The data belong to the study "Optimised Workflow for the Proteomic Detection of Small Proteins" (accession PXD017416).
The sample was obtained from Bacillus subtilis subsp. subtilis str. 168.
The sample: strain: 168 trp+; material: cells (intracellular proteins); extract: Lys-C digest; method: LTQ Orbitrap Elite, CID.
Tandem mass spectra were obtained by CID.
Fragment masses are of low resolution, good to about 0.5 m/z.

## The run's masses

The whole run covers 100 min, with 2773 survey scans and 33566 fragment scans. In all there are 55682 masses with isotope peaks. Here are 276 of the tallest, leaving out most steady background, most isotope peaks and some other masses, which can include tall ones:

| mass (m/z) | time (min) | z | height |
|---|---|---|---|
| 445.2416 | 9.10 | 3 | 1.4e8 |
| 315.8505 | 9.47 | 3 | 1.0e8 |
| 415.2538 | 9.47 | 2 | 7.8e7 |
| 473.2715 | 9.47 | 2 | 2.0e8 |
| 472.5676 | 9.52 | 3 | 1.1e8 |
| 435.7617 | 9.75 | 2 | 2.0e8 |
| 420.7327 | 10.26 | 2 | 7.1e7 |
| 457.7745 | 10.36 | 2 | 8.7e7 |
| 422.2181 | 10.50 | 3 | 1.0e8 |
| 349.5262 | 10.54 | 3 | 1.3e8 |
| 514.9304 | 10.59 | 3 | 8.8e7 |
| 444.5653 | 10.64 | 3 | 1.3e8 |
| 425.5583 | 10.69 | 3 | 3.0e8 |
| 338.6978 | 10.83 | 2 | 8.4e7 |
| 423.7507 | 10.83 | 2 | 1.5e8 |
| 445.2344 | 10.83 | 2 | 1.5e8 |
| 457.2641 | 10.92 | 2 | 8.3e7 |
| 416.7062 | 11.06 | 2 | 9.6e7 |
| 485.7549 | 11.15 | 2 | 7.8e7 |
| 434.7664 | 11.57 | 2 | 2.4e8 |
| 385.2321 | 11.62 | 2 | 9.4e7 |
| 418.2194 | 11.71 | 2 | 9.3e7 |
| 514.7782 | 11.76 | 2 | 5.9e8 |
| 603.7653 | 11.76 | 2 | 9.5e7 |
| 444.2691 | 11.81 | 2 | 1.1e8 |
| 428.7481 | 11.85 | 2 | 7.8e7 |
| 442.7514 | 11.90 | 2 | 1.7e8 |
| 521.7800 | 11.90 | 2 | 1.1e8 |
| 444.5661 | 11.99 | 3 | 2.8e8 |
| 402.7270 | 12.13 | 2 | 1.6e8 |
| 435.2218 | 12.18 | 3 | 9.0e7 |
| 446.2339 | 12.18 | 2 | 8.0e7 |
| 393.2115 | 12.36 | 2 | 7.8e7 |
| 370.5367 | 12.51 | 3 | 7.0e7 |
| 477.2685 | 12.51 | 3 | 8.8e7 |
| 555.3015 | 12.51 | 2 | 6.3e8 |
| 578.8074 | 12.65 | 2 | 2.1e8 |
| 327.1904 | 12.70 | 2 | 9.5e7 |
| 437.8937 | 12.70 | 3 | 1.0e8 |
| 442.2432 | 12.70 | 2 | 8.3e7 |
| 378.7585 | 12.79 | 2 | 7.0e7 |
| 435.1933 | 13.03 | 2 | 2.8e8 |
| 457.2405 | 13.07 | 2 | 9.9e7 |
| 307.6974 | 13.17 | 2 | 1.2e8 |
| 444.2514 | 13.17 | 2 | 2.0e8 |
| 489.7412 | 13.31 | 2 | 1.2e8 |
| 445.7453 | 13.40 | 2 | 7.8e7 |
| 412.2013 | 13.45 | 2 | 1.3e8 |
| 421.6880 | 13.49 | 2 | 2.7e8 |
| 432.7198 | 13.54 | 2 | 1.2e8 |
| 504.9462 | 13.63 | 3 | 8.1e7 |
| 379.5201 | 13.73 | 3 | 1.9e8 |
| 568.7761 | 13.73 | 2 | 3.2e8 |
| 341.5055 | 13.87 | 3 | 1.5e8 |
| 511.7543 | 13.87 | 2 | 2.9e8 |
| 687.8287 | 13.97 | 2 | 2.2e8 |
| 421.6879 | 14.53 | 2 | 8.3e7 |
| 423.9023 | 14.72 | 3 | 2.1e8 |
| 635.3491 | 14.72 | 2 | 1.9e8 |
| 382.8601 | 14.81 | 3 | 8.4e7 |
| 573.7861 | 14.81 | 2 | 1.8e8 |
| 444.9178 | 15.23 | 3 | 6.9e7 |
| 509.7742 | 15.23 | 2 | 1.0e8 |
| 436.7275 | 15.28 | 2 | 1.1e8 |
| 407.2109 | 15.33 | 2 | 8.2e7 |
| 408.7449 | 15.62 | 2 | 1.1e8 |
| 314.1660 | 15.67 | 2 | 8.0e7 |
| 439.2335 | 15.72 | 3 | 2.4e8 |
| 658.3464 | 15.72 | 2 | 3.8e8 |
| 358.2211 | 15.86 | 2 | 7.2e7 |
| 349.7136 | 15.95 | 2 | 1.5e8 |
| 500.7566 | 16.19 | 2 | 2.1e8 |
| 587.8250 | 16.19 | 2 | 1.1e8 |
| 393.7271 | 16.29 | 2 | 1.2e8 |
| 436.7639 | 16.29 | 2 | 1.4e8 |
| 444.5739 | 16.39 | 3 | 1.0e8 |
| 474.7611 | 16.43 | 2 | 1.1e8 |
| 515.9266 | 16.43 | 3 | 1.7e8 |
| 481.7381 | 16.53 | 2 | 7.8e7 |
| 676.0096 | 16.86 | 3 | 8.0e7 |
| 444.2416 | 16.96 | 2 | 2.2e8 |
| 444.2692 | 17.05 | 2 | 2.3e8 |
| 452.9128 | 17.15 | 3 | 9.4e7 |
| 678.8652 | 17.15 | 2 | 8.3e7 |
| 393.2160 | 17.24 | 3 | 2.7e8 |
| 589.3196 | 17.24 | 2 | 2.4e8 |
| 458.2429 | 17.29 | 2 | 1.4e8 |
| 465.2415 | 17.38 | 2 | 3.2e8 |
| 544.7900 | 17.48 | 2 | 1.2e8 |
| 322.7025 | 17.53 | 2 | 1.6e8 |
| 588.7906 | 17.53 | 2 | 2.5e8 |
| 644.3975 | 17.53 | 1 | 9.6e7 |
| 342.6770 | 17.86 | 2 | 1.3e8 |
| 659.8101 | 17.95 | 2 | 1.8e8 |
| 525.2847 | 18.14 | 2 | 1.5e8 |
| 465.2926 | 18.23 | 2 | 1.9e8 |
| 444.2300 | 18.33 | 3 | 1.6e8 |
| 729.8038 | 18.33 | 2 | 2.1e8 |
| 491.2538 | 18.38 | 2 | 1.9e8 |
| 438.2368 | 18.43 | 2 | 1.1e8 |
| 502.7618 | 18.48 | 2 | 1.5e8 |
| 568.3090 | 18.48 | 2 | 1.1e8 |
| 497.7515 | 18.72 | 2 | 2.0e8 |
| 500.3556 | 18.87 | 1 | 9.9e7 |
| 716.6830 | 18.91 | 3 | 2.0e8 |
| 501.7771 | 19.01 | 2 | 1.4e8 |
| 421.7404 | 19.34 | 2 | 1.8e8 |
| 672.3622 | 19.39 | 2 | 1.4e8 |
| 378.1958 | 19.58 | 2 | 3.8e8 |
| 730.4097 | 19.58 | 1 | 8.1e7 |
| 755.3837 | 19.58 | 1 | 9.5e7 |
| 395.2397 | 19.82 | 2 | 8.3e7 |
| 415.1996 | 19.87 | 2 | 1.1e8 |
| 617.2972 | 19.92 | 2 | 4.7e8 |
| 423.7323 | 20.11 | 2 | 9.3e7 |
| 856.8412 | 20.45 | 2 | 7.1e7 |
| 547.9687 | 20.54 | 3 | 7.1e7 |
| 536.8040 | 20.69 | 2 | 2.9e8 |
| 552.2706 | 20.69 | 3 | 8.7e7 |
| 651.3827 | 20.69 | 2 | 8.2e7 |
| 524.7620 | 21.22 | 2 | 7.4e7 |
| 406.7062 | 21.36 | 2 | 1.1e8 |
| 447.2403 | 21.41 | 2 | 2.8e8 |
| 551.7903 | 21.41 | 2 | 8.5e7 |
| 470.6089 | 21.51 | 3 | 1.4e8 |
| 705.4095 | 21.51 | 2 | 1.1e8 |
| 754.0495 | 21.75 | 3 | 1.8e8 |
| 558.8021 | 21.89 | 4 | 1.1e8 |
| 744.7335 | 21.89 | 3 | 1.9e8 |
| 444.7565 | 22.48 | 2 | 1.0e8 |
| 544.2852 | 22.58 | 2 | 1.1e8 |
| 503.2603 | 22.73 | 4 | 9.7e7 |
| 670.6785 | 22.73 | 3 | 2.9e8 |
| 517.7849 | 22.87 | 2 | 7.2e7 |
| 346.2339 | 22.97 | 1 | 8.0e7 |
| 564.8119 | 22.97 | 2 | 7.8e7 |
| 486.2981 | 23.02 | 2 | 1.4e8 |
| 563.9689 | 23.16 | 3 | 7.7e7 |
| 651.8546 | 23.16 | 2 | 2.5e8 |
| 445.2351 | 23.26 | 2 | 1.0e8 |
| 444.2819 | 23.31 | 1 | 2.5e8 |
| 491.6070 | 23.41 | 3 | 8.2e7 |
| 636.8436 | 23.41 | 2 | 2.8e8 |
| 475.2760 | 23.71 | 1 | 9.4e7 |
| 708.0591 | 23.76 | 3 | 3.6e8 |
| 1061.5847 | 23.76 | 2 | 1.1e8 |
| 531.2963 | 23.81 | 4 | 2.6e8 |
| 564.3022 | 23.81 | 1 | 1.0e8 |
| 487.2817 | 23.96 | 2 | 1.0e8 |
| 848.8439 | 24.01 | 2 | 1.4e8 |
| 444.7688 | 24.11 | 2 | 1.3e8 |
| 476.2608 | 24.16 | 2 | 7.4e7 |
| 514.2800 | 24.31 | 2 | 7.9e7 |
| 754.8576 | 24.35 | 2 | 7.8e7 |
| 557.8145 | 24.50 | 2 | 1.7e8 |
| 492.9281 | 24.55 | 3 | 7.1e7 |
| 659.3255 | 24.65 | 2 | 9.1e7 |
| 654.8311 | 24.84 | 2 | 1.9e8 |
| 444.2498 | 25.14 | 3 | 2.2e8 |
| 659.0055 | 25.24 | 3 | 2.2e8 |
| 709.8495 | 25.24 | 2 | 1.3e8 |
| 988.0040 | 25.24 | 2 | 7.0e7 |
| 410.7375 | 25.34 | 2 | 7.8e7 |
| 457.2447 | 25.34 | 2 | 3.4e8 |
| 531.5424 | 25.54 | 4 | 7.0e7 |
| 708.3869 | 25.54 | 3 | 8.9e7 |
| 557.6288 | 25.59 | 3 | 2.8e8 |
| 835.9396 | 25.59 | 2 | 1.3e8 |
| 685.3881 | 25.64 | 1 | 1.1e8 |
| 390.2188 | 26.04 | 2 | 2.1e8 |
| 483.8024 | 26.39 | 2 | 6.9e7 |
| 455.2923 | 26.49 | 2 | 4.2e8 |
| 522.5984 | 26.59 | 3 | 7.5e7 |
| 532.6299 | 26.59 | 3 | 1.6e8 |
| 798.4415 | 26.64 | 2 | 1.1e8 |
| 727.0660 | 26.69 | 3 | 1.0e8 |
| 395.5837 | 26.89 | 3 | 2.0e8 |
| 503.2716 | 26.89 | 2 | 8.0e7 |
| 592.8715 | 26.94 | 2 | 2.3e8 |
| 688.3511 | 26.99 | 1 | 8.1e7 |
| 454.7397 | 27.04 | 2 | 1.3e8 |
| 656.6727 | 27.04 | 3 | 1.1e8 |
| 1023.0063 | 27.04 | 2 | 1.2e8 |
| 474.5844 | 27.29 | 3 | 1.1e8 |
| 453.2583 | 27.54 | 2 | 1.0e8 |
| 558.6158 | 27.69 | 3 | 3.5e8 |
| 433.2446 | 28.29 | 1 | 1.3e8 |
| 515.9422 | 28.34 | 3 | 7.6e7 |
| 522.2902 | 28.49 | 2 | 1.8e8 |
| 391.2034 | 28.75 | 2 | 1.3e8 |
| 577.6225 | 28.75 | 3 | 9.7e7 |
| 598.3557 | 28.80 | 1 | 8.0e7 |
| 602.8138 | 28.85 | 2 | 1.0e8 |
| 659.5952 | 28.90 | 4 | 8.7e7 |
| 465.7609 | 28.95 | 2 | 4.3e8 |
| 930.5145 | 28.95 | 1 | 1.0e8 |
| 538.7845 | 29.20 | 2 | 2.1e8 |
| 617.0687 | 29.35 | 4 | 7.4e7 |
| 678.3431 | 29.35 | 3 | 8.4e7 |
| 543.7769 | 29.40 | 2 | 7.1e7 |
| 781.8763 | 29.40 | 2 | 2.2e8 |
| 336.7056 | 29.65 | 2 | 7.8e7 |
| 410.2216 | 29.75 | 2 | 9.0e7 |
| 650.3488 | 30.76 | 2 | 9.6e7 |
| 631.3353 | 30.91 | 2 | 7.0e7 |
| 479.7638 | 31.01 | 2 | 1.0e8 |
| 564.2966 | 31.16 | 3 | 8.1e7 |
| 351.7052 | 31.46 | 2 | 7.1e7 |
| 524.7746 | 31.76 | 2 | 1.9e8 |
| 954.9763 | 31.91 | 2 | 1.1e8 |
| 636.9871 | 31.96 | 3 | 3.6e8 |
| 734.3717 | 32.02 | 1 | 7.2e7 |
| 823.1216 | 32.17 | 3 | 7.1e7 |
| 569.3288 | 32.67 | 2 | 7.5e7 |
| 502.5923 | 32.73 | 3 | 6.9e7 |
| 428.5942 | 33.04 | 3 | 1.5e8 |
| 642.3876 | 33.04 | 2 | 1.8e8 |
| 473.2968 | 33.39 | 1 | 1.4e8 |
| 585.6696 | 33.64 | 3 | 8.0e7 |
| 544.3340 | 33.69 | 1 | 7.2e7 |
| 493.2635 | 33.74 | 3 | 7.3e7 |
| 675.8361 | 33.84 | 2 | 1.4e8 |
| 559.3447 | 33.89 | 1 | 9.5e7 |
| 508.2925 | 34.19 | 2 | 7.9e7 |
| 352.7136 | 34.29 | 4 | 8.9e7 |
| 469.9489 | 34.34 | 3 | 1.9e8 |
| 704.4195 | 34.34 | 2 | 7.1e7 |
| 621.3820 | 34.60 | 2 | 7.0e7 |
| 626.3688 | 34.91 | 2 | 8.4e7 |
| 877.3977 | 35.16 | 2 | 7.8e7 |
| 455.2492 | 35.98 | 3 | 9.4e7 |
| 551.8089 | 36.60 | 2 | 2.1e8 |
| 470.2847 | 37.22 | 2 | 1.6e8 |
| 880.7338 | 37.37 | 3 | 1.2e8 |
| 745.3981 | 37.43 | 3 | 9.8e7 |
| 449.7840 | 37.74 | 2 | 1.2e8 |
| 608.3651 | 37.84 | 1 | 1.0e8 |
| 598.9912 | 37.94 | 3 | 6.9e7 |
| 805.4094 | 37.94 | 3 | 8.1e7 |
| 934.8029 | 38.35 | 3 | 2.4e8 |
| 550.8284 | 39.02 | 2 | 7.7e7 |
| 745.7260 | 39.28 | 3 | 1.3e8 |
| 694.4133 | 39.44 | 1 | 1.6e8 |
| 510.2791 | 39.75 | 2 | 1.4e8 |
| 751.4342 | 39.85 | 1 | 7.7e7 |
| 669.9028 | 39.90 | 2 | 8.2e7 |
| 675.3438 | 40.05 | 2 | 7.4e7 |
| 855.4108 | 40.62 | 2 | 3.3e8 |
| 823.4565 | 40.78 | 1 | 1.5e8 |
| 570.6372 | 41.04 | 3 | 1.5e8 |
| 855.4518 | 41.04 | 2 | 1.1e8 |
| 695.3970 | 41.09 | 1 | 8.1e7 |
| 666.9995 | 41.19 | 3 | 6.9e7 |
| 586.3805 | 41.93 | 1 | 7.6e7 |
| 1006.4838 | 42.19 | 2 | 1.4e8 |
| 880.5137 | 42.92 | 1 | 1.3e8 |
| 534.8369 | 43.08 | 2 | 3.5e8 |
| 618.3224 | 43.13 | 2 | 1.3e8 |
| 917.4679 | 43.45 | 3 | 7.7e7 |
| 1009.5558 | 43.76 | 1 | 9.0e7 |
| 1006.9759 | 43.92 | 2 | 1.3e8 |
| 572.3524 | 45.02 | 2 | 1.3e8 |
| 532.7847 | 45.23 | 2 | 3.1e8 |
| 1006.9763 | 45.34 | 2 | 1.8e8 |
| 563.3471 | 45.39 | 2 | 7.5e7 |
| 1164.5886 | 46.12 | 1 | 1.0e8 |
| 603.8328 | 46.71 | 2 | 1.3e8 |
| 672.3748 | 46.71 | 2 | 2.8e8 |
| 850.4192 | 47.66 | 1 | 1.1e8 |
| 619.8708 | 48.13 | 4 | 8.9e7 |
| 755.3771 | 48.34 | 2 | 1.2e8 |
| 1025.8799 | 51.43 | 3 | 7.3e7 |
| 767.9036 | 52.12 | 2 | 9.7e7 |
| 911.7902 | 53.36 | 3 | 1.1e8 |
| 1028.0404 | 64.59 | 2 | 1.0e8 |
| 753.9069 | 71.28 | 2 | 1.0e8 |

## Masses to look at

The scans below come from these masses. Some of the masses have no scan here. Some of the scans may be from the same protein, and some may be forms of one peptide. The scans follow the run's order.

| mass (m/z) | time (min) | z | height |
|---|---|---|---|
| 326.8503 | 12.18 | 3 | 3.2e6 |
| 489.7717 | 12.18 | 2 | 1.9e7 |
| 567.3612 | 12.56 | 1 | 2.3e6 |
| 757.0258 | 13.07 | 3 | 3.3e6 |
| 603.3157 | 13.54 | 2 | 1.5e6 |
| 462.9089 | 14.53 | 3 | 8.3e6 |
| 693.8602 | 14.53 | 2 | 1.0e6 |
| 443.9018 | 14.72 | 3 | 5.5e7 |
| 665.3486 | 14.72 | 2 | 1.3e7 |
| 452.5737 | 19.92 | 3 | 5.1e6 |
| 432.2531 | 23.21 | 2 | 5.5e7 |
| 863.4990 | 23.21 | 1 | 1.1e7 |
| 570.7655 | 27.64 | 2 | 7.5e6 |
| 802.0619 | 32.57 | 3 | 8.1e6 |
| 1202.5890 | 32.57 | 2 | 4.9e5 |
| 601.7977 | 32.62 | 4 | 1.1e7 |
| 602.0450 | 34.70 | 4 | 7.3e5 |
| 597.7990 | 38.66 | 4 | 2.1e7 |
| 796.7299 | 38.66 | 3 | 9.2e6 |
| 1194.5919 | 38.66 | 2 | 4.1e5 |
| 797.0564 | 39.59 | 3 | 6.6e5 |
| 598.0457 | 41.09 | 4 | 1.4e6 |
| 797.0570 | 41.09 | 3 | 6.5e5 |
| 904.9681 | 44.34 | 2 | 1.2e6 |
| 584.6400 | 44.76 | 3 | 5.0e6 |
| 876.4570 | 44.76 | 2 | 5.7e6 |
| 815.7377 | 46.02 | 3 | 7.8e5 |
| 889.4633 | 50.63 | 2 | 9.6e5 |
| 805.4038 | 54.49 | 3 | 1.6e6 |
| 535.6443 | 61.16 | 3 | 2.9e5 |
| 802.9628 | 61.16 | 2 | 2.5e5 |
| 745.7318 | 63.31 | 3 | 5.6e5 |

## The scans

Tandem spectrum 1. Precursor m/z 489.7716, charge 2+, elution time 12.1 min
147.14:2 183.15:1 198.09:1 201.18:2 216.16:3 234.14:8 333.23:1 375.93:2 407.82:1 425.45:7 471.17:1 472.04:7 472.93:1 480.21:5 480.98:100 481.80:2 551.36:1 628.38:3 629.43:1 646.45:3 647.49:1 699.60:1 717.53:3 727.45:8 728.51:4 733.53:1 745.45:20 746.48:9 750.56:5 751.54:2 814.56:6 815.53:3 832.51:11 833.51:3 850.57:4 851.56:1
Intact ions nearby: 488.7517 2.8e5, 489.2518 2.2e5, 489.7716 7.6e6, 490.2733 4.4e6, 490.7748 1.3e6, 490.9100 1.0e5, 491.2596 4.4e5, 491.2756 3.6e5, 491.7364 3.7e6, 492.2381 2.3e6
Fragment assignments:
- 234.14: y2
- 480.21: y4
- 750.56: y6
- 425.45: y7(2+)
- 646.45: b5
- 745.45: b6
- 832.51: b7
- 216.16: y2-18
- 628.38: b5-18
- 727.45: b6-18
- 814.56: b7-18
- 717.53: a6
- 480.98: p-18(2+)
- 647.49: b5+i
- 746.48: b6+i
- 751.54: y6+i
- 833.51: b7+i
Leading candidate: EVNRFVSK (95%)
From: Thioredoxin-like protein YtpP (ytpP, O34357)

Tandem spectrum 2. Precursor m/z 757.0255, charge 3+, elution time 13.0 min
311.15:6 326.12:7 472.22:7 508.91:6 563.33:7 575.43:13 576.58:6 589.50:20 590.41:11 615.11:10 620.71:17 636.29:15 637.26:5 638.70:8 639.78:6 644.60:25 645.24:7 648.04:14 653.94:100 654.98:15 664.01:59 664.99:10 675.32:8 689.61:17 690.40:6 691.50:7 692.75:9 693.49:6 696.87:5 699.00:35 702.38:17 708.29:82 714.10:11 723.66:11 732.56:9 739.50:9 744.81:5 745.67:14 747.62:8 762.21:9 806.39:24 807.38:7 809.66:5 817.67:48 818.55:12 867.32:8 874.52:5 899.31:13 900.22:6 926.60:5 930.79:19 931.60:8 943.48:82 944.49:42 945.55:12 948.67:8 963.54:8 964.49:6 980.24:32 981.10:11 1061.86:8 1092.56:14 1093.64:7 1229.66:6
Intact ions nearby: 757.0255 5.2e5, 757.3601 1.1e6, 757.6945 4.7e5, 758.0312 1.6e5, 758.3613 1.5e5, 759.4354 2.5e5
Fragment assignments: no assignments
Leading candidate: none found

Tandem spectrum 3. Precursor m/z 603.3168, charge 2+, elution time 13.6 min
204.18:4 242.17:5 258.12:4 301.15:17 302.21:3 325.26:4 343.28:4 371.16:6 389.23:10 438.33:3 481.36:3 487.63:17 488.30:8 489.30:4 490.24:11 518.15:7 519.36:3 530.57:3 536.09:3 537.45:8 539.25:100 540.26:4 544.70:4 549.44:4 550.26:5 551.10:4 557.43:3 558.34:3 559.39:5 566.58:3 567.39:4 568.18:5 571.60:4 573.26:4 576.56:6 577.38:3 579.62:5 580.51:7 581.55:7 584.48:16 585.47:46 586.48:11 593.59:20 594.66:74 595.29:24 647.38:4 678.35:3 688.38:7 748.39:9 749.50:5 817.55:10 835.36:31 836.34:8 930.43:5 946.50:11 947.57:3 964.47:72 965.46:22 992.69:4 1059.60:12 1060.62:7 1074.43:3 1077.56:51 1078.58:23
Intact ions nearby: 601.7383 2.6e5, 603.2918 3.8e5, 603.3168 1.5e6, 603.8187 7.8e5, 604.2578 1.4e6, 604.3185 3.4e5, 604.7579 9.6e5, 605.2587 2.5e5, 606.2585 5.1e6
Fragment assignments:
- 389.23: y3
- 647.38: y5
- 748.39: y6
- 835.36: y7
- 964.47: y8
- 1077.56: y9
- 539.25: y9(2+)
- 242.17: b2
- 559.39: b5
- 688.38: b6
- 817.55: b7
- 930.43: b8
- 1059.60: b9
- 258.12: y2-18
- 946.50: y8-18
- 343.28: a3
- 594.66: p-18(2+)
- 595.29: p-17(2+)
- 749.50: y6+i
- 836.34: y7+i
- 947.57: y8-18+i
- 965.46: y8+i
- 1078.58: y9+i
Leading candidate: KIESTQ(deam)ELEK (99%)
From: Thioredoxin-like protein YtpP (ytpP, O34357)

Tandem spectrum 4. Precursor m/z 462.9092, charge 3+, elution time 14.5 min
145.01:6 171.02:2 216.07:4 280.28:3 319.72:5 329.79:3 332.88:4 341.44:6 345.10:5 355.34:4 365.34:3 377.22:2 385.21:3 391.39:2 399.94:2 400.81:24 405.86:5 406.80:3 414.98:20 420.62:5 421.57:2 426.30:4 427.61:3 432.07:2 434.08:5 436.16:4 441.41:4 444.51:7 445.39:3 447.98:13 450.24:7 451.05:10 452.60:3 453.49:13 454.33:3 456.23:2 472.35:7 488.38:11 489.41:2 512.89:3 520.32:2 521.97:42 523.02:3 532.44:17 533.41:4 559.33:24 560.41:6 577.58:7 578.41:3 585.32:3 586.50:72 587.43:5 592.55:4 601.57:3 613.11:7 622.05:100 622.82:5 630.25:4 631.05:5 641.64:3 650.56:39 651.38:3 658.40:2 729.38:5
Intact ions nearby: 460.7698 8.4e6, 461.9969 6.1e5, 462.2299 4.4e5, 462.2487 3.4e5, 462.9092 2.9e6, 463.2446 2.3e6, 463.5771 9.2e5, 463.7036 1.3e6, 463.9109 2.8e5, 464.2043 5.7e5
Fragment assignments:
- 488.38: y3
- 559.33: y4
- 658.40: y5
- 521.97: y8(2+)
- 586.50: y9(2+)
- 622.05: y10(2+)
- 650.56: y11(2+)
- 216.07: b3
- 729.38: b7
- 414.98: b8(2+)
- 489.41: y3+i
- 560.41: y4+i
Leading candidate: SGAEVREVAFH(cam)K (70%)
From: S-adenosylmethionine decarboxylase proenzyme (speH, O34426), if the peptide is right

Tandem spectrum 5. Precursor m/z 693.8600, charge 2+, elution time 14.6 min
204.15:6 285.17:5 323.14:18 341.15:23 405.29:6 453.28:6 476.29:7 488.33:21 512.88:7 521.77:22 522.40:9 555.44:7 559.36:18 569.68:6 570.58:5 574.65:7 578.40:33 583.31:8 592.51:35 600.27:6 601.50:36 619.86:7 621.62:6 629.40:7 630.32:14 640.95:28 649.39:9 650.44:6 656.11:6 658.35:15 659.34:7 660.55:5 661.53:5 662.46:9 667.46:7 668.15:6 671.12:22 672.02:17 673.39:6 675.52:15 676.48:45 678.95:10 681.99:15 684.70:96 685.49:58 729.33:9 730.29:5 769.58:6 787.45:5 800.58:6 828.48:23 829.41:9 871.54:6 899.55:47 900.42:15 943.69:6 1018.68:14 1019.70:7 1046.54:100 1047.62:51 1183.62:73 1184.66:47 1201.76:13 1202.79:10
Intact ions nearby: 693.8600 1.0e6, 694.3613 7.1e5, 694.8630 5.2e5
Fragment assignments: no assignments
Leading candidate: none found

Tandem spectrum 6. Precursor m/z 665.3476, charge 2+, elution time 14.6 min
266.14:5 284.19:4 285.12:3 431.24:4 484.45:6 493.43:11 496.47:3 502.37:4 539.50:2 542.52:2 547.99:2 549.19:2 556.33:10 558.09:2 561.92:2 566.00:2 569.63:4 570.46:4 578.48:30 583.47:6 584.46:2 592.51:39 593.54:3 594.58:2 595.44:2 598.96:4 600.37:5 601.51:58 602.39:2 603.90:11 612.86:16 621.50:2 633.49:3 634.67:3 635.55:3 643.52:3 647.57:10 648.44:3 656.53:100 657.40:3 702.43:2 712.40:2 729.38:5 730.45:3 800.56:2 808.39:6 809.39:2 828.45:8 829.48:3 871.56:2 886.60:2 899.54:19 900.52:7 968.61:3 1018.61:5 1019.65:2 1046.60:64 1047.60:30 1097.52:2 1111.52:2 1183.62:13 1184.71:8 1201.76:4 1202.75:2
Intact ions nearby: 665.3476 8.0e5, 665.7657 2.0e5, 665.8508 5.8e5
Fragment assignments:
- 284.19: y2
- 431.24: y3
- 502.37: y4
- 601.51: y5
- 493.43: y8(2+)
- 600.37: b6
- 729.38: b7
- 828.45: b8
- 899.54: b9
- 1046.60: b10
- 1183.62: b11
- 592.51: b11(2+)
- 266.14: y2-18
- 968.61: y8-17
- 612.86: y11-18(2+)
- 1018.61: a10
- 656.53: p-18(2+)
- 602.39: y5+i
- 829.48: b8+i
- 900.52: b9+i
- 1047.60: b10+i
- 1184.71: b11+i
Leading candidate: SGAEVREVAFHK (99%)
From: S-adenosylmethionine decarboxylase proenzyme (speH, O34426)

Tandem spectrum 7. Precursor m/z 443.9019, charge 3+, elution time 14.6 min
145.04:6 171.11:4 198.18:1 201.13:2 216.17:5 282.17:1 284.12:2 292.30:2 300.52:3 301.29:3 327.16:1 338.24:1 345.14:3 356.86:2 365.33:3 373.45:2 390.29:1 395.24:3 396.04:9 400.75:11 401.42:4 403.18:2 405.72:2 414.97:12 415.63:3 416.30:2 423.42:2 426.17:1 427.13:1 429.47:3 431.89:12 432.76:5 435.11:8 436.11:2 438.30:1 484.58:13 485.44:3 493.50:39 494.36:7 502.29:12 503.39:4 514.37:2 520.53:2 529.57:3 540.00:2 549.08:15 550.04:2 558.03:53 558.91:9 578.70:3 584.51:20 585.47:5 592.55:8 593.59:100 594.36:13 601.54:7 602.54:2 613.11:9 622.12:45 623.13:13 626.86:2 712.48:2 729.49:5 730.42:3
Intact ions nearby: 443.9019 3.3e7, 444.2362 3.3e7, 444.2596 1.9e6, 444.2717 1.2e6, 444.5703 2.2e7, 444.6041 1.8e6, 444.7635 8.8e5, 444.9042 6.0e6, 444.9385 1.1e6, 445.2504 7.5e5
Same neutral mass as scan 6, in a different charge state and at about the same time. Shared peaks include scan 6's b7, b11(2+), y4, y5 and y8(2+).
Fragment assignments:
- 502.29: y4
- 601.54: y5
- 493.50: y8(2+)
- 558.03: y9(2+)
- 593.59: y10(2+)
- 396.04: y10(3+)
- 622.12: y11(2+)
- 145.04: b2
- 216.17: b3
- 345.14: b4
- 729.49: b7
- 365.33: b7(2+)
- 414.97: b8(2+)
- 592.55: b11(2+)
- 549.08: y9-18(2+)
- 613.11: y11-18(2+)
- 584.51: y10-18(2+) or y5-17
- 503.39: y4+i
- 602.54: y5+i
Leading candidate: SGAEVREVAFHK (99%)
From: S-adenosylmethionine decarboxylase proenzyme (speH, O34426)

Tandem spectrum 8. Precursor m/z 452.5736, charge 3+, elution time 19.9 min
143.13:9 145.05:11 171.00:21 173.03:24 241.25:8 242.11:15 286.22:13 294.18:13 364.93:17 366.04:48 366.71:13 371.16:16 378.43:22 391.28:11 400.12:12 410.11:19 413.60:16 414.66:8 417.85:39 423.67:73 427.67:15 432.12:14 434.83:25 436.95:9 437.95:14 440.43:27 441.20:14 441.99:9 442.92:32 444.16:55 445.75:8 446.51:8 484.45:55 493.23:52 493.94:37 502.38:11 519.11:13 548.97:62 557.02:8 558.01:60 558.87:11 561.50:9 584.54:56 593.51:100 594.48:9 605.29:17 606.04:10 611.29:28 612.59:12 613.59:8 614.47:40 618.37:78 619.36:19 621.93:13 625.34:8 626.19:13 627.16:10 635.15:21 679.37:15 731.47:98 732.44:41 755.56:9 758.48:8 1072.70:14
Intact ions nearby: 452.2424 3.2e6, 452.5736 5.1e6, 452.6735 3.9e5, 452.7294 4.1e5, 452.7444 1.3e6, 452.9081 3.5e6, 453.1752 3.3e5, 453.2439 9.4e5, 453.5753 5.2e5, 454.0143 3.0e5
Compared with scan 7, this peptide measures about 26.02 Da heavier. Shared peaks include scan 7's y4, y8(2+), y9(2+), y10(2+) and y11(2+). Moved by the same mass, divided by the ion's charge: scan 7's b2 to 171.00, b3 to 242.11, b4 to 371.16, b7 to 755.56, b7(2+) to 378.43.
Fragment assignments:
- 502.38: y4
- 366.04: y6(2+)
- 444.16: y7(2+)
- 493.23: y8(2+)
- 558.01: y9(2+)
- 593.51: y10(2+)
- 621.93: y11(2+)
- 171.00: b2
- 242.11: b3
- 371.16: b4
- 626.19: b6
- 755.56: b7
- 378.43: b7(2+)
- 427.67: b8(2+)
- 1072.70: b10
- 605.29: b11(2+)
Leading candidate: (+26)-SGAEVREVAFHK (80%)
From: S-adenosylmethionine decarboxylase proenzyme (speH, O34426), if the peptide is right

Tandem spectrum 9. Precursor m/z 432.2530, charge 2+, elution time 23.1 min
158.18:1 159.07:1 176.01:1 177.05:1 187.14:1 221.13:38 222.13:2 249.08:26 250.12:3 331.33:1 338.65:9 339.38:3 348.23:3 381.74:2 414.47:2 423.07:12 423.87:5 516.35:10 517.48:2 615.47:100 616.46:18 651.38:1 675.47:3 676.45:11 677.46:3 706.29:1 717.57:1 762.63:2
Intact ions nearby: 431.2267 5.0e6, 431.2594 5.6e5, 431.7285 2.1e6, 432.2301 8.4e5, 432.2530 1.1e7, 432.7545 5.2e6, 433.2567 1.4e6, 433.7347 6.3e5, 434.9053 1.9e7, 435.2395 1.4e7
Fragment assignments:
- 331.33: y3
- 516.35: y5
- 615.47: y6
- 762.63: y7
- 381.74: y7(2+)
- 249.08: b2
- 348.23: b3
- 221.13: a2
- 423.07: p-18(2+)
- 517.48: y5+i
- 616.46: y6+i
Leading candidate: TFVNAALK (99%)
From: S-adenosylmethionine decarboxylase proenzyme (speH, O34426)

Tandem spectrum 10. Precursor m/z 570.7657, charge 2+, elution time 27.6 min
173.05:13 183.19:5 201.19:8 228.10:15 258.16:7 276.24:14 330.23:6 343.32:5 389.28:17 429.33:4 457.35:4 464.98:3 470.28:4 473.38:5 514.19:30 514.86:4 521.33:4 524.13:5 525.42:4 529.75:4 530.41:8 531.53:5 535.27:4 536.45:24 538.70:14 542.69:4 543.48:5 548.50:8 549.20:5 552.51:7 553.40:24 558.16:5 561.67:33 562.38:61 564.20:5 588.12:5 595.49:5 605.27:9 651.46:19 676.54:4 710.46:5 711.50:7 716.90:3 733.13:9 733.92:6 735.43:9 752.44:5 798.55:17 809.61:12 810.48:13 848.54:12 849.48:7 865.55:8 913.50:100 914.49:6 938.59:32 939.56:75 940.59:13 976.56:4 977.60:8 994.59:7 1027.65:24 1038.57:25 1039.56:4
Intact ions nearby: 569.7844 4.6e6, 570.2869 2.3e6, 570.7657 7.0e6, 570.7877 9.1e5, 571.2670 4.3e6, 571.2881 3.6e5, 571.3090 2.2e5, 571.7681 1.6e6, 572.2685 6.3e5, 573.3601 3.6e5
Fragment assignments:
- 276.24: y2
- 389.28: y3
- 536.45: y4
- 651.46: y5
- 798.55: y6
- 913.50: y7
- 457.35: y7(2+)
- 1027.65: y8
- 514.19: y8(2+)
- 228.10: b2
- 343.32: b3
- 605.27: b5
- 752.44: b6
- 865.55: b7
- 994.59: b8
- 258.16: y2-18
- 473.38: b4-17
- 735.43: b6-17
- 848.54: b7-17
- 976.56: b8-18
- 977.60: b8-17
- 561.67: p-18(2+)
- 849.48: b7-17+i
- 914.49: y7+i
Leading candidate: LNDM(ox)DFIEK (99%)
From: S-adenosylmethionine decarboxylase proenzyme (speH, O34426)

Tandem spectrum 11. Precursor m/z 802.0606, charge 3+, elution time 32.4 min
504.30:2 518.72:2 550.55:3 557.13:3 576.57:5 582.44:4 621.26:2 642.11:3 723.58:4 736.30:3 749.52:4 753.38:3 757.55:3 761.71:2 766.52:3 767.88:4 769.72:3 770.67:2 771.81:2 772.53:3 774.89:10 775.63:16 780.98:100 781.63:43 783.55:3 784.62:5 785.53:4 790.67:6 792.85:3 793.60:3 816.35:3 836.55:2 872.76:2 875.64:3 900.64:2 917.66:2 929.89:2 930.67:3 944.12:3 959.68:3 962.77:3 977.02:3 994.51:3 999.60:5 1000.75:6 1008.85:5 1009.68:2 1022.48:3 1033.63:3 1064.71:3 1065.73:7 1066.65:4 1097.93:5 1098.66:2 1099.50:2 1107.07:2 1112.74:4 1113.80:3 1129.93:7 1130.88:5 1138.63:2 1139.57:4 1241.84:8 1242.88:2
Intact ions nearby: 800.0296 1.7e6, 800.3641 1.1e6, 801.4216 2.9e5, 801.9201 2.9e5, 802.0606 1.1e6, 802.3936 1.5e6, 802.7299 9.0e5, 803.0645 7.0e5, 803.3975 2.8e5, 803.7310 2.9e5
Fragment assignments:
- 917.66: y7
- 1064.71: y8
- 749.52: b6
- 836.55: b7
- 1112.74: b9
- 1241.84: b10
- 775.63: y12-18(2+)
- 1113.80: b9+i
- 1242.88: b10+i
Leading candidate: LFRFANSYLEVM(ox)NERENQK (99%)
From: Uncharacterized protein YjlC (yjlC, O34633)

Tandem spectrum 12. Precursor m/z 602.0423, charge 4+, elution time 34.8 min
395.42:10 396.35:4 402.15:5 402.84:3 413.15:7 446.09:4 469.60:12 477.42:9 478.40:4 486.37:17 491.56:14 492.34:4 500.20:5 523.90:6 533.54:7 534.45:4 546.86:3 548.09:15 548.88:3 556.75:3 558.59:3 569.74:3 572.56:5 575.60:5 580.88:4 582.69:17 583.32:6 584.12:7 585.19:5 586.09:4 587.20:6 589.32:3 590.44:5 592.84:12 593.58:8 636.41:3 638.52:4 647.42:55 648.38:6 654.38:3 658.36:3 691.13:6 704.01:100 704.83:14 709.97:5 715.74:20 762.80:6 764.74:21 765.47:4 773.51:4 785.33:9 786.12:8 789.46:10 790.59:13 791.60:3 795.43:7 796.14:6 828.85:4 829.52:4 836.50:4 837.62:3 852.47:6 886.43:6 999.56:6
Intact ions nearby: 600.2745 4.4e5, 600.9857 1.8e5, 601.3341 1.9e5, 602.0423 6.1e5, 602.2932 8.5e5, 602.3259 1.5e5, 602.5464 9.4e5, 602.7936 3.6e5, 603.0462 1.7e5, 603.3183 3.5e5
Fragment assignments:
- 582.69: y9(2+)
- 647.42: y10(2+)
- 704.01: y11(2+)
- 469.60: y11(3+)
- 715.74: y17(3+)
- 764.74: y18(3+)
- 836.50: b7
- 999.56: b8
- 548.09: b9-18(2+)
- 785.33: y12(2+) or y6-18
Leading candidate: LFRFANSYLEVM(ox)N(deam)ERENQK (45%); or LFRFANSYLEVM(ox)NERENQ(deam)K (30%); or LFRFANSYLEVM(ox)NEREN(deam)QK (20%)
The fragments leave the site open.
From: Uncharacterized protein YjlC (yjlC, O34633)

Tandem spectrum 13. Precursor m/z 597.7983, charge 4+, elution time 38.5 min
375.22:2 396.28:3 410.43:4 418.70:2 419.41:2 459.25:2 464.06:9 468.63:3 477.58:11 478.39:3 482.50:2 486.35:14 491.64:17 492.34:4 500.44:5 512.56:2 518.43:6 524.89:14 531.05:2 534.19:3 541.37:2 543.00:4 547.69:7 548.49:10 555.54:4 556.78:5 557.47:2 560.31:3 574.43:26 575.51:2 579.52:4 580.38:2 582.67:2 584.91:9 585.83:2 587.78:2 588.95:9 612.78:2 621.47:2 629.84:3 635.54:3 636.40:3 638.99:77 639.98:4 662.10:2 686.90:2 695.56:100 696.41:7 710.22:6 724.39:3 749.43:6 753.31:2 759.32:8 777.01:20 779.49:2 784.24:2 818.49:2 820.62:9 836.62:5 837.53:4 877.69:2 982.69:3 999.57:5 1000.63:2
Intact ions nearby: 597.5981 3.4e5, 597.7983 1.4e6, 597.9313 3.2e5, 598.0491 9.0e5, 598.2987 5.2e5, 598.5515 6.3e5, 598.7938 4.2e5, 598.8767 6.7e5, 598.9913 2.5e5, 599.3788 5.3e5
Fragment assignments:
- 524.89: y8(2+)
- 574.43: y9(2+)
- 638.99: y10(2+)
- 695.56: y11(2+)
- 464.06: y11(3+)
- 777.01: y12(2+)
- 820.62: y13(2+)
- 759.32: y18(3+)
- 635.54: b5
- 749.43: b6
- 836.62: b7
- 999.57: b8
- 621.47: b10(2+)
- 818.49: b7-18
- 1000.63: b8+i
Leading candidate: LFRFANSYLEVMNERENQK (99%)
From: Uncharacterized protein YjlC (yjlC, O34633)

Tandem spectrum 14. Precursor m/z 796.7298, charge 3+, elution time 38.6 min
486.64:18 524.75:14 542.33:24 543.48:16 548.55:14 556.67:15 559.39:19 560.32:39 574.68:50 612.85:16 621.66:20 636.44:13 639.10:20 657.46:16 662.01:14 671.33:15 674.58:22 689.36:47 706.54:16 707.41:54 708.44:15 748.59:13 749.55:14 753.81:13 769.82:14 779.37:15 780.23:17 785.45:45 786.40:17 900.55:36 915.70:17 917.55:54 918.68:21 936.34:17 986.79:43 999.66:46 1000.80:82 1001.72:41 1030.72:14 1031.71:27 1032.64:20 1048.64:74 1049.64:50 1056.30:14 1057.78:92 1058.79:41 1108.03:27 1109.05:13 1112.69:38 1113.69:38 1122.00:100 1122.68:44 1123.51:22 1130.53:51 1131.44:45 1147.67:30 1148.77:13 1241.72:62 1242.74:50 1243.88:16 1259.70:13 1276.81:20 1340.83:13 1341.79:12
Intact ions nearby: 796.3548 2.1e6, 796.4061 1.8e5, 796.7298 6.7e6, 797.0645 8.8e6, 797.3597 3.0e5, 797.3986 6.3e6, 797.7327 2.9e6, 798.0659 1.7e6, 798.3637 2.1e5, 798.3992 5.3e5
Same neutral mass as scan 13, in a different charge state and at about the same time. Recurring here: scan 13's b6, b8, b10(2+), y9(2+) and y10(2+).
Fragment assignments:
- 674.58: y5
- 917.55: y7
- 1048.64: y8
- 1147.67: y9
- 574.68: y9(2+)
- 1276.81: y10
- 639.10: y10(2+)
- 986.79: y16(2+)
- 749.55: b6
- 999.66: b8
- 1112.69: b9
- 1241.72: b10
- 621.66: b10(2+)
- 1340.83: b11
- 936.34: b15(2+)
- 1000.80: b16(2+)
- 1057.78: b17(2+)
- 1122.00: b18(2+)
- 657.46: y5-17
- 1259.70: y10-17
- 918.68: y7+i
- 1049.64: y8+i
- 1148.77: y9+i
- 1242.74: b10+i
- 1341.79: b11+i
Leading candidate: LFRFANSYLEVMNERENQK (99%)
From: Uncharacterized protein YjlC (yjlC, O34633)

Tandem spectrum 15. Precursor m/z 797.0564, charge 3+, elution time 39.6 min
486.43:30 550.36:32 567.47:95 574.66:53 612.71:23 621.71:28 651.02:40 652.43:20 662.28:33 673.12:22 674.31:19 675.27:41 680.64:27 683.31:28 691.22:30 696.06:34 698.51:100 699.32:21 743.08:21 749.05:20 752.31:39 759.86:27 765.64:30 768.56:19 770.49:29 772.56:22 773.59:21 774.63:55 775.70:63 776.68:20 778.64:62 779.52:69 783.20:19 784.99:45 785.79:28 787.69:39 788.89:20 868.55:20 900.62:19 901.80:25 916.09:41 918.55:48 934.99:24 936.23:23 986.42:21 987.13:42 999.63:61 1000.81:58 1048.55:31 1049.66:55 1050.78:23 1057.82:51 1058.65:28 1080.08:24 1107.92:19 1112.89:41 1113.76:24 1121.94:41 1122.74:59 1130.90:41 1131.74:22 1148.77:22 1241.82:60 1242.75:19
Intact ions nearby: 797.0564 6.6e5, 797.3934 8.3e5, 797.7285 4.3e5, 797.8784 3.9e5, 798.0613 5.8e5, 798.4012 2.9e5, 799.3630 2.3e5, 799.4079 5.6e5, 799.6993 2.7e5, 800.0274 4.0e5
Fragment assignments:
- 675.27: y5
- 918.55: y7
- 1049.66: y8
- 1148.77: y9
- 696.06: y11(2+)
- 987.13: y16(2+)
- 999.63: b8
- 1241.82: b10
- 621.71: b10(2+)
- 900.62: y7-18
- 1050.78: y8+i
- 1242.75: b10+i
Leading candidate: LFRFANSYLEVMNEREN(deam)QK (40%); or LFRFANSYLEVMNERENQ(deam)K (25%); or LFRFANSYLEVMNER(cit)ENQK (15%); or LFRFANSYLEVMN(deam)ERENQK (15%)
The fragments leave the site open.
From: Uncharacterized protein YjlC (yjlC, O34633)

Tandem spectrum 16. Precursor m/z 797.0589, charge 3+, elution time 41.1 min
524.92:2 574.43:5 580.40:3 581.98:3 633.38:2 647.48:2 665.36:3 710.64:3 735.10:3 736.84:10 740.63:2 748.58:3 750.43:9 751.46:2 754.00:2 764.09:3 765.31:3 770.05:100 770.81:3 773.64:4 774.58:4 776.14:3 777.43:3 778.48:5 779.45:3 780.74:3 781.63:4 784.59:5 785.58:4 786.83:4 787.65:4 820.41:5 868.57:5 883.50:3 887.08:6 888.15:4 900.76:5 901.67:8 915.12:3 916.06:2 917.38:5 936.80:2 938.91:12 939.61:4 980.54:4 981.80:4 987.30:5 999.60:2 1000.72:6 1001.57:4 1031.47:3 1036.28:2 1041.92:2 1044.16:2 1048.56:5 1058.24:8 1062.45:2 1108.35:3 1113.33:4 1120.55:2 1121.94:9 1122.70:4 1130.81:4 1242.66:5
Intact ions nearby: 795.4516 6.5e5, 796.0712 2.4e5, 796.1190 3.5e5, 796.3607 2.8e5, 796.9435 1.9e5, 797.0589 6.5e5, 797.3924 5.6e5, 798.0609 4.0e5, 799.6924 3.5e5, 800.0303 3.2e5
Against scan 14, the neutral mass is about 0.99 Da heavier. Shared peaks include scan 14's b18(2+), y7 and y8.
Fragment assignments:
- 917.38: y7
- 1048.56: y8
- 750.43: b6
- 1242.66: b10
- 736.84: b12(2+)
- 1121.94: b18(2+)
- 751.46: b6+i
Leading candidate: LFRFAN(deam)SYLEVMNERENQK (95%)
From: Uncharacterized protein YjlC (yjlC, O34633)

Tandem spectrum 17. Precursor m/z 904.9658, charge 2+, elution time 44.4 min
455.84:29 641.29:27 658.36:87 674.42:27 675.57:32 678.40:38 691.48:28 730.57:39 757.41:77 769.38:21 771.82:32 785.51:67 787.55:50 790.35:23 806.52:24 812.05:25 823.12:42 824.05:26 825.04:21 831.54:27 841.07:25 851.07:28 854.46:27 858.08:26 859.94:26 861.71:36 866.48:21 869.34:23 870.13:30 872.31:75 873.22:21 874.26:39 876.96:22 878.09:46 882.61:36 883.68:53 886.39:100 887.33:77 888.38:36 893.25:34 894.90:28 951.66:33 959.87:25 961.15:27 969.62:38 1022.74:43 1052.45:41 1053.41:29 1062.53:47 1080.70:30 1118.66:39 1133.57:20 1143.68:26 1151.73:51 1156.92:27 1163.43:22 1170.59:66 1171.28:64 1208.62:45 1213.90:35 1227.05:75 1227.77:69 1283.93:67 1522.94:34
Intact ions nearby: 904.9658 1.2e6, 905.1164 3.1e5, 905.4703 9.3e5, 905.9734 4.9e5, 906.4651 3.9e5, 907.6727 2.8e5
Fragment assignments:
- 1022.74: y9
- 1151.73: y10
- 854.46: y14(2+)
- 658.36: b5
- 787.55: b6
- 1062.53: b8
- 641.29: b5-17
- 769.38: b6-18
Leading candidate: TKE(cam)EIEQFLTDSLAK (15%); or TKEE(cam)IEQFLTDSLAK (15%)
The fragments leave the site open.
From: Thioredoxin-like protein YtpP (ytpP, O34357), if the peptide is right

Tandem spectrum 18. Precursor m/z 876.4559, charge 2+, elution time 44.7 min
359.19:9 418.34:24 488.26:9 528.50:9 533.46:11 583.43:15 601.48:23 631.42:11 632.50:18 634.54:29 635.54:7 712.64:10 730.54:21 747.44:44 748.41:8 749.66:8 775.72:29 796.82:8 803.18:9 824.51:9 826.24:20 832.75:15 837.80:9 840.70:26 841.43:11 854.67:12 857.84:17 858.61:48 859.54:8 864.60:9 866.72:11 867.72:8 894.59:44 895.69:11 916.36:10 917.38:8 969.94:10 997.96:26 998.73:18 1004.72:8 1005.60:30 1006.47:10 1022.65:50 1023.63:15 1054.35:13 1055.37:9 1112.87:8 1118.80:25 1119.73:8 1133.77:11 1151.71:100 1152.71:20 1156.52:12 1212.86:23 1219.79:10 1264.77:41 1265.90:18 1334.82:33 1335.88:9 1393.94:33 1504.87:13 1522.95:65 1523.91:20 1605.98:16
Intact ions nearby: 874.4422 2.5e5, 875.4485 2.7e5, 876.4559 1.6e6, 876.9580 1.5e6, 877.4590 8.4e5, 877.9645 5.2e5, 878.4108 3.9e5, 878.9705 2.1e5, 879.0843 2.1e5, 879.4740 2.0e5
Fragment assignments:
- 418.34: y4
- 533.46: y5
- 634.54: y6
- 747.44: y7
- 894.59: y8
- 1022.65: y9
- 1151.71: y10
- 1264.77: y11
- 1393.94: y12
- 1522.95: y13
- 826.24: y14(2+)
- 488.26: b4
- 601.48: b5
- 730.54: b6
- 858.61: b7
- 1005.60: b8
- 1118.80: b9
- 1219.79: b10
- 1334.82: b11
- 1605.98: b14
- 1004.72: y9-18
- 1133.77: y10-18
- 1504.87: y13-18
- 583.43: b5-18
- 635.54: y6+i
- 748.41: y7+i
- 859.54: b7+i
- 895.69: y8+i
- 1006.47: b8+i
- 1023.63: y9+i
- 1119.73: b9+i
- 1152.71: y10+i
- 1265.90: y11+i
- 1335.88: b11+i
- 1523.91: y13+i
Leading candidate: TKEEIEQFLTDSLAK (99%)
From: Thioredoxin-like protein YtpP (ytpP, O34357)

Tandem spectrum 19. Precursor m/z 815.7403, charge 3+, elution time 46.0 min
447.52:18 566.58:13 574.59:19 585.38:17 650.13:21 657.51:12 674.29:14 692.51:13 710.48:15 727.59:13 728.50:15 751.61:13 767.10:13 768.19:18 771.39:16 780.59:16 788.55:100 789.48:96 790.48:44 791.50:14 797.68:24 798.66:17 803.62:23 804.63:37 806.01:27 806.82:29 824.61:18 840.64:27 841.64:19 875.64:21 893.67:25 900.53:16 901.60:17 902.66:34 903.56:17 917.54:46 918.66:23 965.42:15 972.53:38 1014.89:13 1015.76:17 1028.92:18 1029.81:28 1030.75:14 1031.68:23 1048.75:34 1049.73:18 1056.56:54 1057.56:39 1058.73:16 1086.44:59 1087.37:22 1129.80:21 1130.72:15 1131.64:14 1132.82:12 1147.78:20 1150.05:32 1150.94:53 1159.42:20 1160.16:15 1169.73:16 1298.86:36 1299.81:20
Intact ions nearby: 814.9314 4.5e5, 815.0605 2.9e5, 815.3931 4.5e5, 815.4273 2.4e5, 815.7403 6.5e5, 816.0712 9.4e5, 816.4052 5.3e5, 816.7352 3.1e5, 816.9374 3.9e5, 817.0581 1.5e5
Fragment assignments:
- 803.62: y6
- 917.54: y7
- 1048.75: y8
- 1147.78: y9
- 574.59: y9(2+)
- 710.48: y17(3+)
- 692.51: b5
- 893.67: b7
- 447.52: b7(2+)
- 1056.56: b8
- 1169.73: b9
- 1298.86: b10
- 650.13: b10(2+)
- 1086.44: b17(2+)
- 1150.05: b18(2+)
- 657.51: y5-17
- 1031.68: y8-17
- 788.55: b6-18
- 875.64: b7-18
- 918.66: y7+i
- 1049.73: y8+i
- 1057.56: b8+i
- 1299.81: b10+i
Leading candidate: (cam)-LFRFANSYLEVMNERENQK (50%)
From: Uncharacterized protein YjlC (yjlC, O34633), if the peptide is right

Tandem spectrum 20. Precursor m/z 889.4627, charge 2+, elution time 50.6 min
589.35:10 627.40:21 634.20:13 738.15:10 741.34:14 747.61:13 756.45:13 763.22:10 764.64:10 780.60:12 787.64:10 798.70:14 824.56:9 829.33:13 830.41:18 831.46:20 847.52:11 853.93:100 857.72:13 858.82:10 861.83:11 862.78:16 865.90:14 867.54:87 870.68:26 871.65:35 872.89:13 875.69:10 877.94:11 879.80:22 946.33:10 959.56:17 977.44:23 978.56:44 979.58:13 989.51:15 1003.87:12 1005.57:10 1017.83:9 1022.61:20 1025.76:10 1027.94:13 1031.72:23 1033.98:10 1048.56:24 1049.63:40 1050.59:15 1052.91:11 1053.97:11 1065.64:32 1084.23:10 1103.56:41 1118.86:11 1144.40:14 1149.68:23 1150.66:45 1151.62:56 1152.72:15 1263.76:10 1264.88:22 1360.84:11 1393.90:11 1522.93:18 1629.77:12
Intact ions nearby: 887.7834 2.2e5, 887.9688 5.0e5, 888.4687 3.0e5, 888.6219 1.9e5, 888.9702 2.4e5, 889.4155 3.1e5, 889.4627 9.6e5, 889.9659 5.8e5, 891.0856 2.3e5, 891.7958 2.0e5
Compared with scan 18, this peptide measures about 26.01 Da heavier. Shared peaks include that scan's y6, y7, y9, y10, y11, y12 and y13. Moved by the same mass: scan 18's b5 to 627.40, b6 to 756.45, b8 to 1031.72, b11 to 1360.84.
Fragment assignments:
- 634.20: y6
- 747.61: y7
- 1022.61: y9
- 1151.62: y10
- 1264.88: y11
- 1393.90: y12
- 1522.93: y13
- 627.40: b5
- 756.45: b6
- 1031.72: b8
- 1360.84: b11
- 867.54: b7-17
- 1152.72: y10+i
Leading candidate: (+26)-TKEEIEQFLTDSLAK (85%)
From: Thioredoxin-like protein YtpP (ytpP, O34357)

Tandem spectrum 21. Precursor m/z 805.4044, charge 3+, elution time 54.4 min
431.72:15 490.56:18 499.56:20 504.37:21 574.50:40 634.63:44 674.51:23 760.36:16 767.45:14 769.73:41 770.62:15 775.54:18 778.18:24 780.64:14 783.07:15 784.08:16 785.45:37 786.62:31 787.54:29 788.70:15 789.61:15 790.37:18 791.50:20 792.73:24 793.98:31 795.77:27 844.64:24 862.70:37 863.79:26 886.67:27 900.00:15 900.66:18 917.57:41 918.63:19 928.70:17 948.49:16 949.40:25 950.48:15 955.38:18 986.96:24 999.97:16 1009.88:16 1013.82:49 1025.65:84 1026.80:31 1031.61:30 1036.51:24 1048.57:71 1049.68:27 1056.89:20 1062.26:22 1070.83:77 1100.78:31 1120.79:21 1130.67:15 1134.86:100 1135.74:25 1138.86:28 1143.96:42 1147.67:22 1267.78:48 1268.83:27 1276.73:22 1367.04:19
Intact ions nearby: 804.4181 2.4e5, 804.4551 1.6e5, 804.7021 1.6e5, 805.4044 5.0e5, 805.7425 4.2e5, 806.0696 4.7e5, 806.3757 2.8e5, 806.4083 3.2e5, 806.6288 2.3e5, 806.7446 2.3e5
Relative to scan 14, the neutral mass is about 26.02 Da heavier. Shared peaks include that scan's y5, y7, y8, y9, y9(2+) and y10. Moved by the same mass, divided by the ion's charge: that scan's b6 to 775.54, b8 to 1025.65, b10 to 1267.78, b10(2+) to 634.63, b15(2+) to 949.40.
Fragment assignments:
- 674.51: y5
- 917.57: y7
- 1048.57: y8
- 1147.67: y9
- 574.50: y9(2+)
- 1276.73: y10
- 775.54: b6
- 1025.65: b8
- 1267.78: b10
- 634.63: b10(2+)
- 949.40: b15(2+)
- 1013.82: b16(2+)
- 1070.83: b17(2+)
- 1134.86: b18(2+)
- 1031.61: y8-17
- 1130.67: y9-17
- 844.64: b7-18
- 862.70: b7 or b14-17(2+)
- 918.63: y7+i
- 1026.80: b8+i
- 1049.68: y8+i
- 1268.83: b10+i
Leading candidate: (+26)-LFRFANSYLEVMNERENQK (70%)
From: Uncharacterized protein YjlC (yjlC, O34633), if the peptide is right

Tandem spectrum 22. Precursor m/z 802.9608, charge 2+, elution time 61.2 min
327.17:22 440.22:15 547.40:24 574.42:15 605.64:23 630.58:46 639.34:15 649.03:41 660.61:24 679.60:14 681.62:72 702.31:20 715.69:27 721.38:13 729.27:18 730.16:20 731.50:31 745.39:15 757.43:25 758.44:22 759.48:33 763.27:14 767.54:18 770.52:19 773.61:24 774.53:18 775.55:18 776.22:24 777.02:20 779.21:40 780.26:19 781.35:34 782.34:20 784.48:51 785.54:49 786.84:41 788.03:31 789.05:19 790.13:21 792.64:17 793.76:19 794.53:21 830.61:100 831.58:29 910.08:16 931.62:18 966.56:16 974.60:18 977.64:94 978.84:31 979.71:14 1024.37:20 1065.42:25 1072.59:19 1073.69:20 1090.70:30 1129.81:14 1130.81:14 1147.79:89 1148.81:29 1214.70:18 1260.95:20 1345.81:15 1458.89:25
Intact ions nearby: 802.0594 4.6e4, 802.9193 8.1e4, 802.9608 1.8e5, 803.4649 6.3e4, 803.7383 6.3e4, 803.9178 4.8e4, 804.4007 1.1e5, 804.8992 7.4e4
Fragment assignments:
- 547.40: y4
- 660.61: y5
- 773.61: y6
- 830.61: y7
- 977.64: y8
- 1090.70: y9
- 1147.79: y10
- 574.42: y10(2+)
- 1260.95: y11
- 681.62: y12(2+)
- 775.55: b7
- 1214.70: b11
- 1345.81: b12
- 1458.89: b13
- 730.16: b13(2+)
- 1073.69: y9-17
- 327.17: b3-18
- 440.22: b4-18
- 757.43: b7-18
- 831.58: y7+i
- 978.84: y8+i
- 1148.81: y10+i
Leading candidate: NETIGLFGLLRMLK (99%)
From: Uncharacterized protein YjlC (yjlC, O34633)

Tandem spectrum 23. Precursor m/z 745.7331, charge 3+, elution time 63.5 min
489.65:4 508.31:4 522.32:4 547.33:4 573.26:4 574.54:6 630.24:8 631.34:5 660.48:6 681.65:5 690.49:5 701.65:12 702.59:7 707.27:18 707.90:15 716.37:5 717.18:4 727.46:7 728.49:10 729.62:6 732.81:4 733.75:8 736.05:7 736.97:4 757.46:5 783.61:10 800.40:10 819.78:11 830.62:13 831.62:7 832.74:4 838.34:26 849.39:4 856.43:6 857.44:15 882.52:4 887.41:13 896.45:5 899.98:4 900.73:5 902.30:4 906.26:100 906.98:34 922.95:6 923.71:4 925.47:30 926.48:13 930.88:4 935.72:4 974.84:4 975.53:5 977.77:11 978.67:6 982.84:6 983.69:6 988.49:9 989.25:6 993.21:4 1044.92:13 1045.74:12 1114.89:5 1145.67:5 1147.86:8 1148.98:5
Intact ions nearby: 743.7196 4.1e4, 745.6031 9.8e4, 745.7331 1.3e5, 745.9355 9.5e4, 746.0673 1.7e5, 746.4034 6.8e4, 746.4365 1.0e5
Relative to scan 22, the neutral mass is about 630.27 Da heavier. The peaks in common include that scan's y4, y5, y7, y8, y10, y10(2+) and y12(2+).
Fragment assignments:
- 547.33: y4
- 660.48: y5
- 830.62: y7
- 977.77: y8
- 1147.86: y10
- 574.54: y10(2+)
- 681.65: y12(2+)
- 975.53: b9
- 1145.67: b11
- 988.49: b18(2+)
- 728.49: b7-17
- 856.43: b8-18
- 857.44: b8-17
- 729.62: b7-17+i
- 831.62: y7+i
- 978.67: y8+i
- 1148.98: y10+i
Leading candidate: DRAEASN(deam)ETIGLFGLLRMLK (85%)
From: Uncharacterized protein YjlC (yjlC, O34633)

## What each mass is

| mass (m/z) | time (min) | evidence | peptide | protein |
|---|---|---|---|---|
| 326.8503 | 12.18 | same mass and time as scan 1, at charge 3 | EVNRFVSK | ytpP |
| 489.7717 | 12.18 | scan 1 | EVNRFVSK | ytpP |
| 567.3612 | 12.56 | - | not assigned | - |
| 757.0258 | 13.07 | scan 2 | not assigned | - |
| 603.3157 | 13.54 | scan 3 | KIESTQ(deam)ELEK | ytpP |
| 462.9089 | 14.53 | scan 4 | SGAEVREVAFH(cam)K (uncertain) | speH, if the peptide is right |
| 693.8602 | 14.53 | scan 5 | not assigned | - |
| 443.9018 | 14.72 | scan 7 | SGAEVREVAFHK | speH |
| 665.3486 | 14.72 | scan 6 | SGAEVREVAFHK | speH |
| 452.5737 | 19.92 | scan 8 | (+26)-SGAEVREVAFHK (uncertain) | speH, if the peptide is right |
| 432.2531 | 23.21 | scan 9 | TFVNAALK | speH |
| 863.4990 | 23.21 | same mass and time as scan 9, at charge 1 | TFVNAALK | speH |
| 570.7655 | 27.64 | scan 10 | LNDM(ox)DFIEK | speH |
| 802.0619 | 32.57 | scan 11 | LFRFANSYLEVM(ox)NERENQK | yjlC |
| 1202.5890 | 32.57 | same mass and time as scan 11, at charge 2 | LFRFANSYLEVM(ox)NERENQK | yjlC |
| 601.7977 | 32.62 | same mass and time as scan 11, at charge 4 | LFRFANSYLEVM(ox)NERENQK | yjlC |
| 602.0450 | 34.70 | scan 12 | LFRFANSYLEVM(ox)N(deam)ERENQK (site uncertain) | yjlC |
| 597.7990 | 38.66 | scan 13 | LFRFANSYLEVMNERENQK | yjlC |
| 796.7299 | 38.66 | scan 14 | LFRFANSYLEVMNERENQK | yjlC |
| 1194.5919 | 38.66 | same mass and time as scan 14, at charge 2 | LFRFANSYLEVMNERENQK | yjlC |
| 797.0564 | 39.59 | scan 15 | LFRFANSYLEVMNEREN(deam)QK (site uncertain) | yjlC |
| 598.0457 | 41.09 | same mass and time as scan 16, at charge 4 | LFRFAN(deam)SYLEVMNERENQK | yjlC |
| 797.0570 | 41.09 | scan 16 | LFRFAN(deam)SYLEVMNERENQK | yjlC |
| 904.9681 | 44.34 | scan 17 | TKE(cam)EIEQFLTDSLAK (only a guess) | ytpP, if the peptide is right |
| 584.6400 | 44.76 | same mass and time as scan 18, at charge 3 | TKEEIEQFLTDSLAK | ytpP |
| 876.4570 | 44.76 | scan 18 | TKEEIEQFLTDSLAK | ytpP |
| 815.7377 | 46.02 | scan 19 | (cam)-LFRFANSYLEVMNERENQK (only a guess) | yjlC, if the peptide is right |
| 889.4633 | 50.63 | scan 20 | (+26)-TKEEIEQFLTDSLAK | ytpP |
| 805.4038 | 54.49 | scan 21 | (+26)-LFRFANSYLEVMNERENQK (uncertain) | yjlC, if the peptide is right |
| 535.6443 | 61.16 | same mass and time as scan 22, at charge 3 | NETIGLFGLLRMLK | yjlC |
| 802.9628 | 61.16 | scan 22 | NETIGLFGLLRMLK | yjlC |
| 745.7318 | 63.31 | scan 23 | DRAEASN(deam)ETIGLFGLLRMLK | yjlC |

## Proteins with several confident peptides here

- Scans 1, 3, 18 and 20: 3 peptides of Thioredoxin-like protein YtpP (ytpP, O34357). These scans cover residues 3-12, 81-88 and 92-106 of its 107 residues. Scan 17 may belong here too.
- Scans 6, 7, 9 and 10: 3 peptides of S-adenosylmethionine decarboxylase proenzyme (speH, O34426). These scans cover residues 20-48 of its 126 residues. Scans 4 and 8 may belong here too.
- Scans 11, 12, 13, 14, 15, 16, 22 and 23: 3 peptides of Uncharacterized protein YjlC (yjlC, O34633). These scans cover residues 96-115 and 122-140 of its 140 residues. Scans 19 and 21 may belong here too.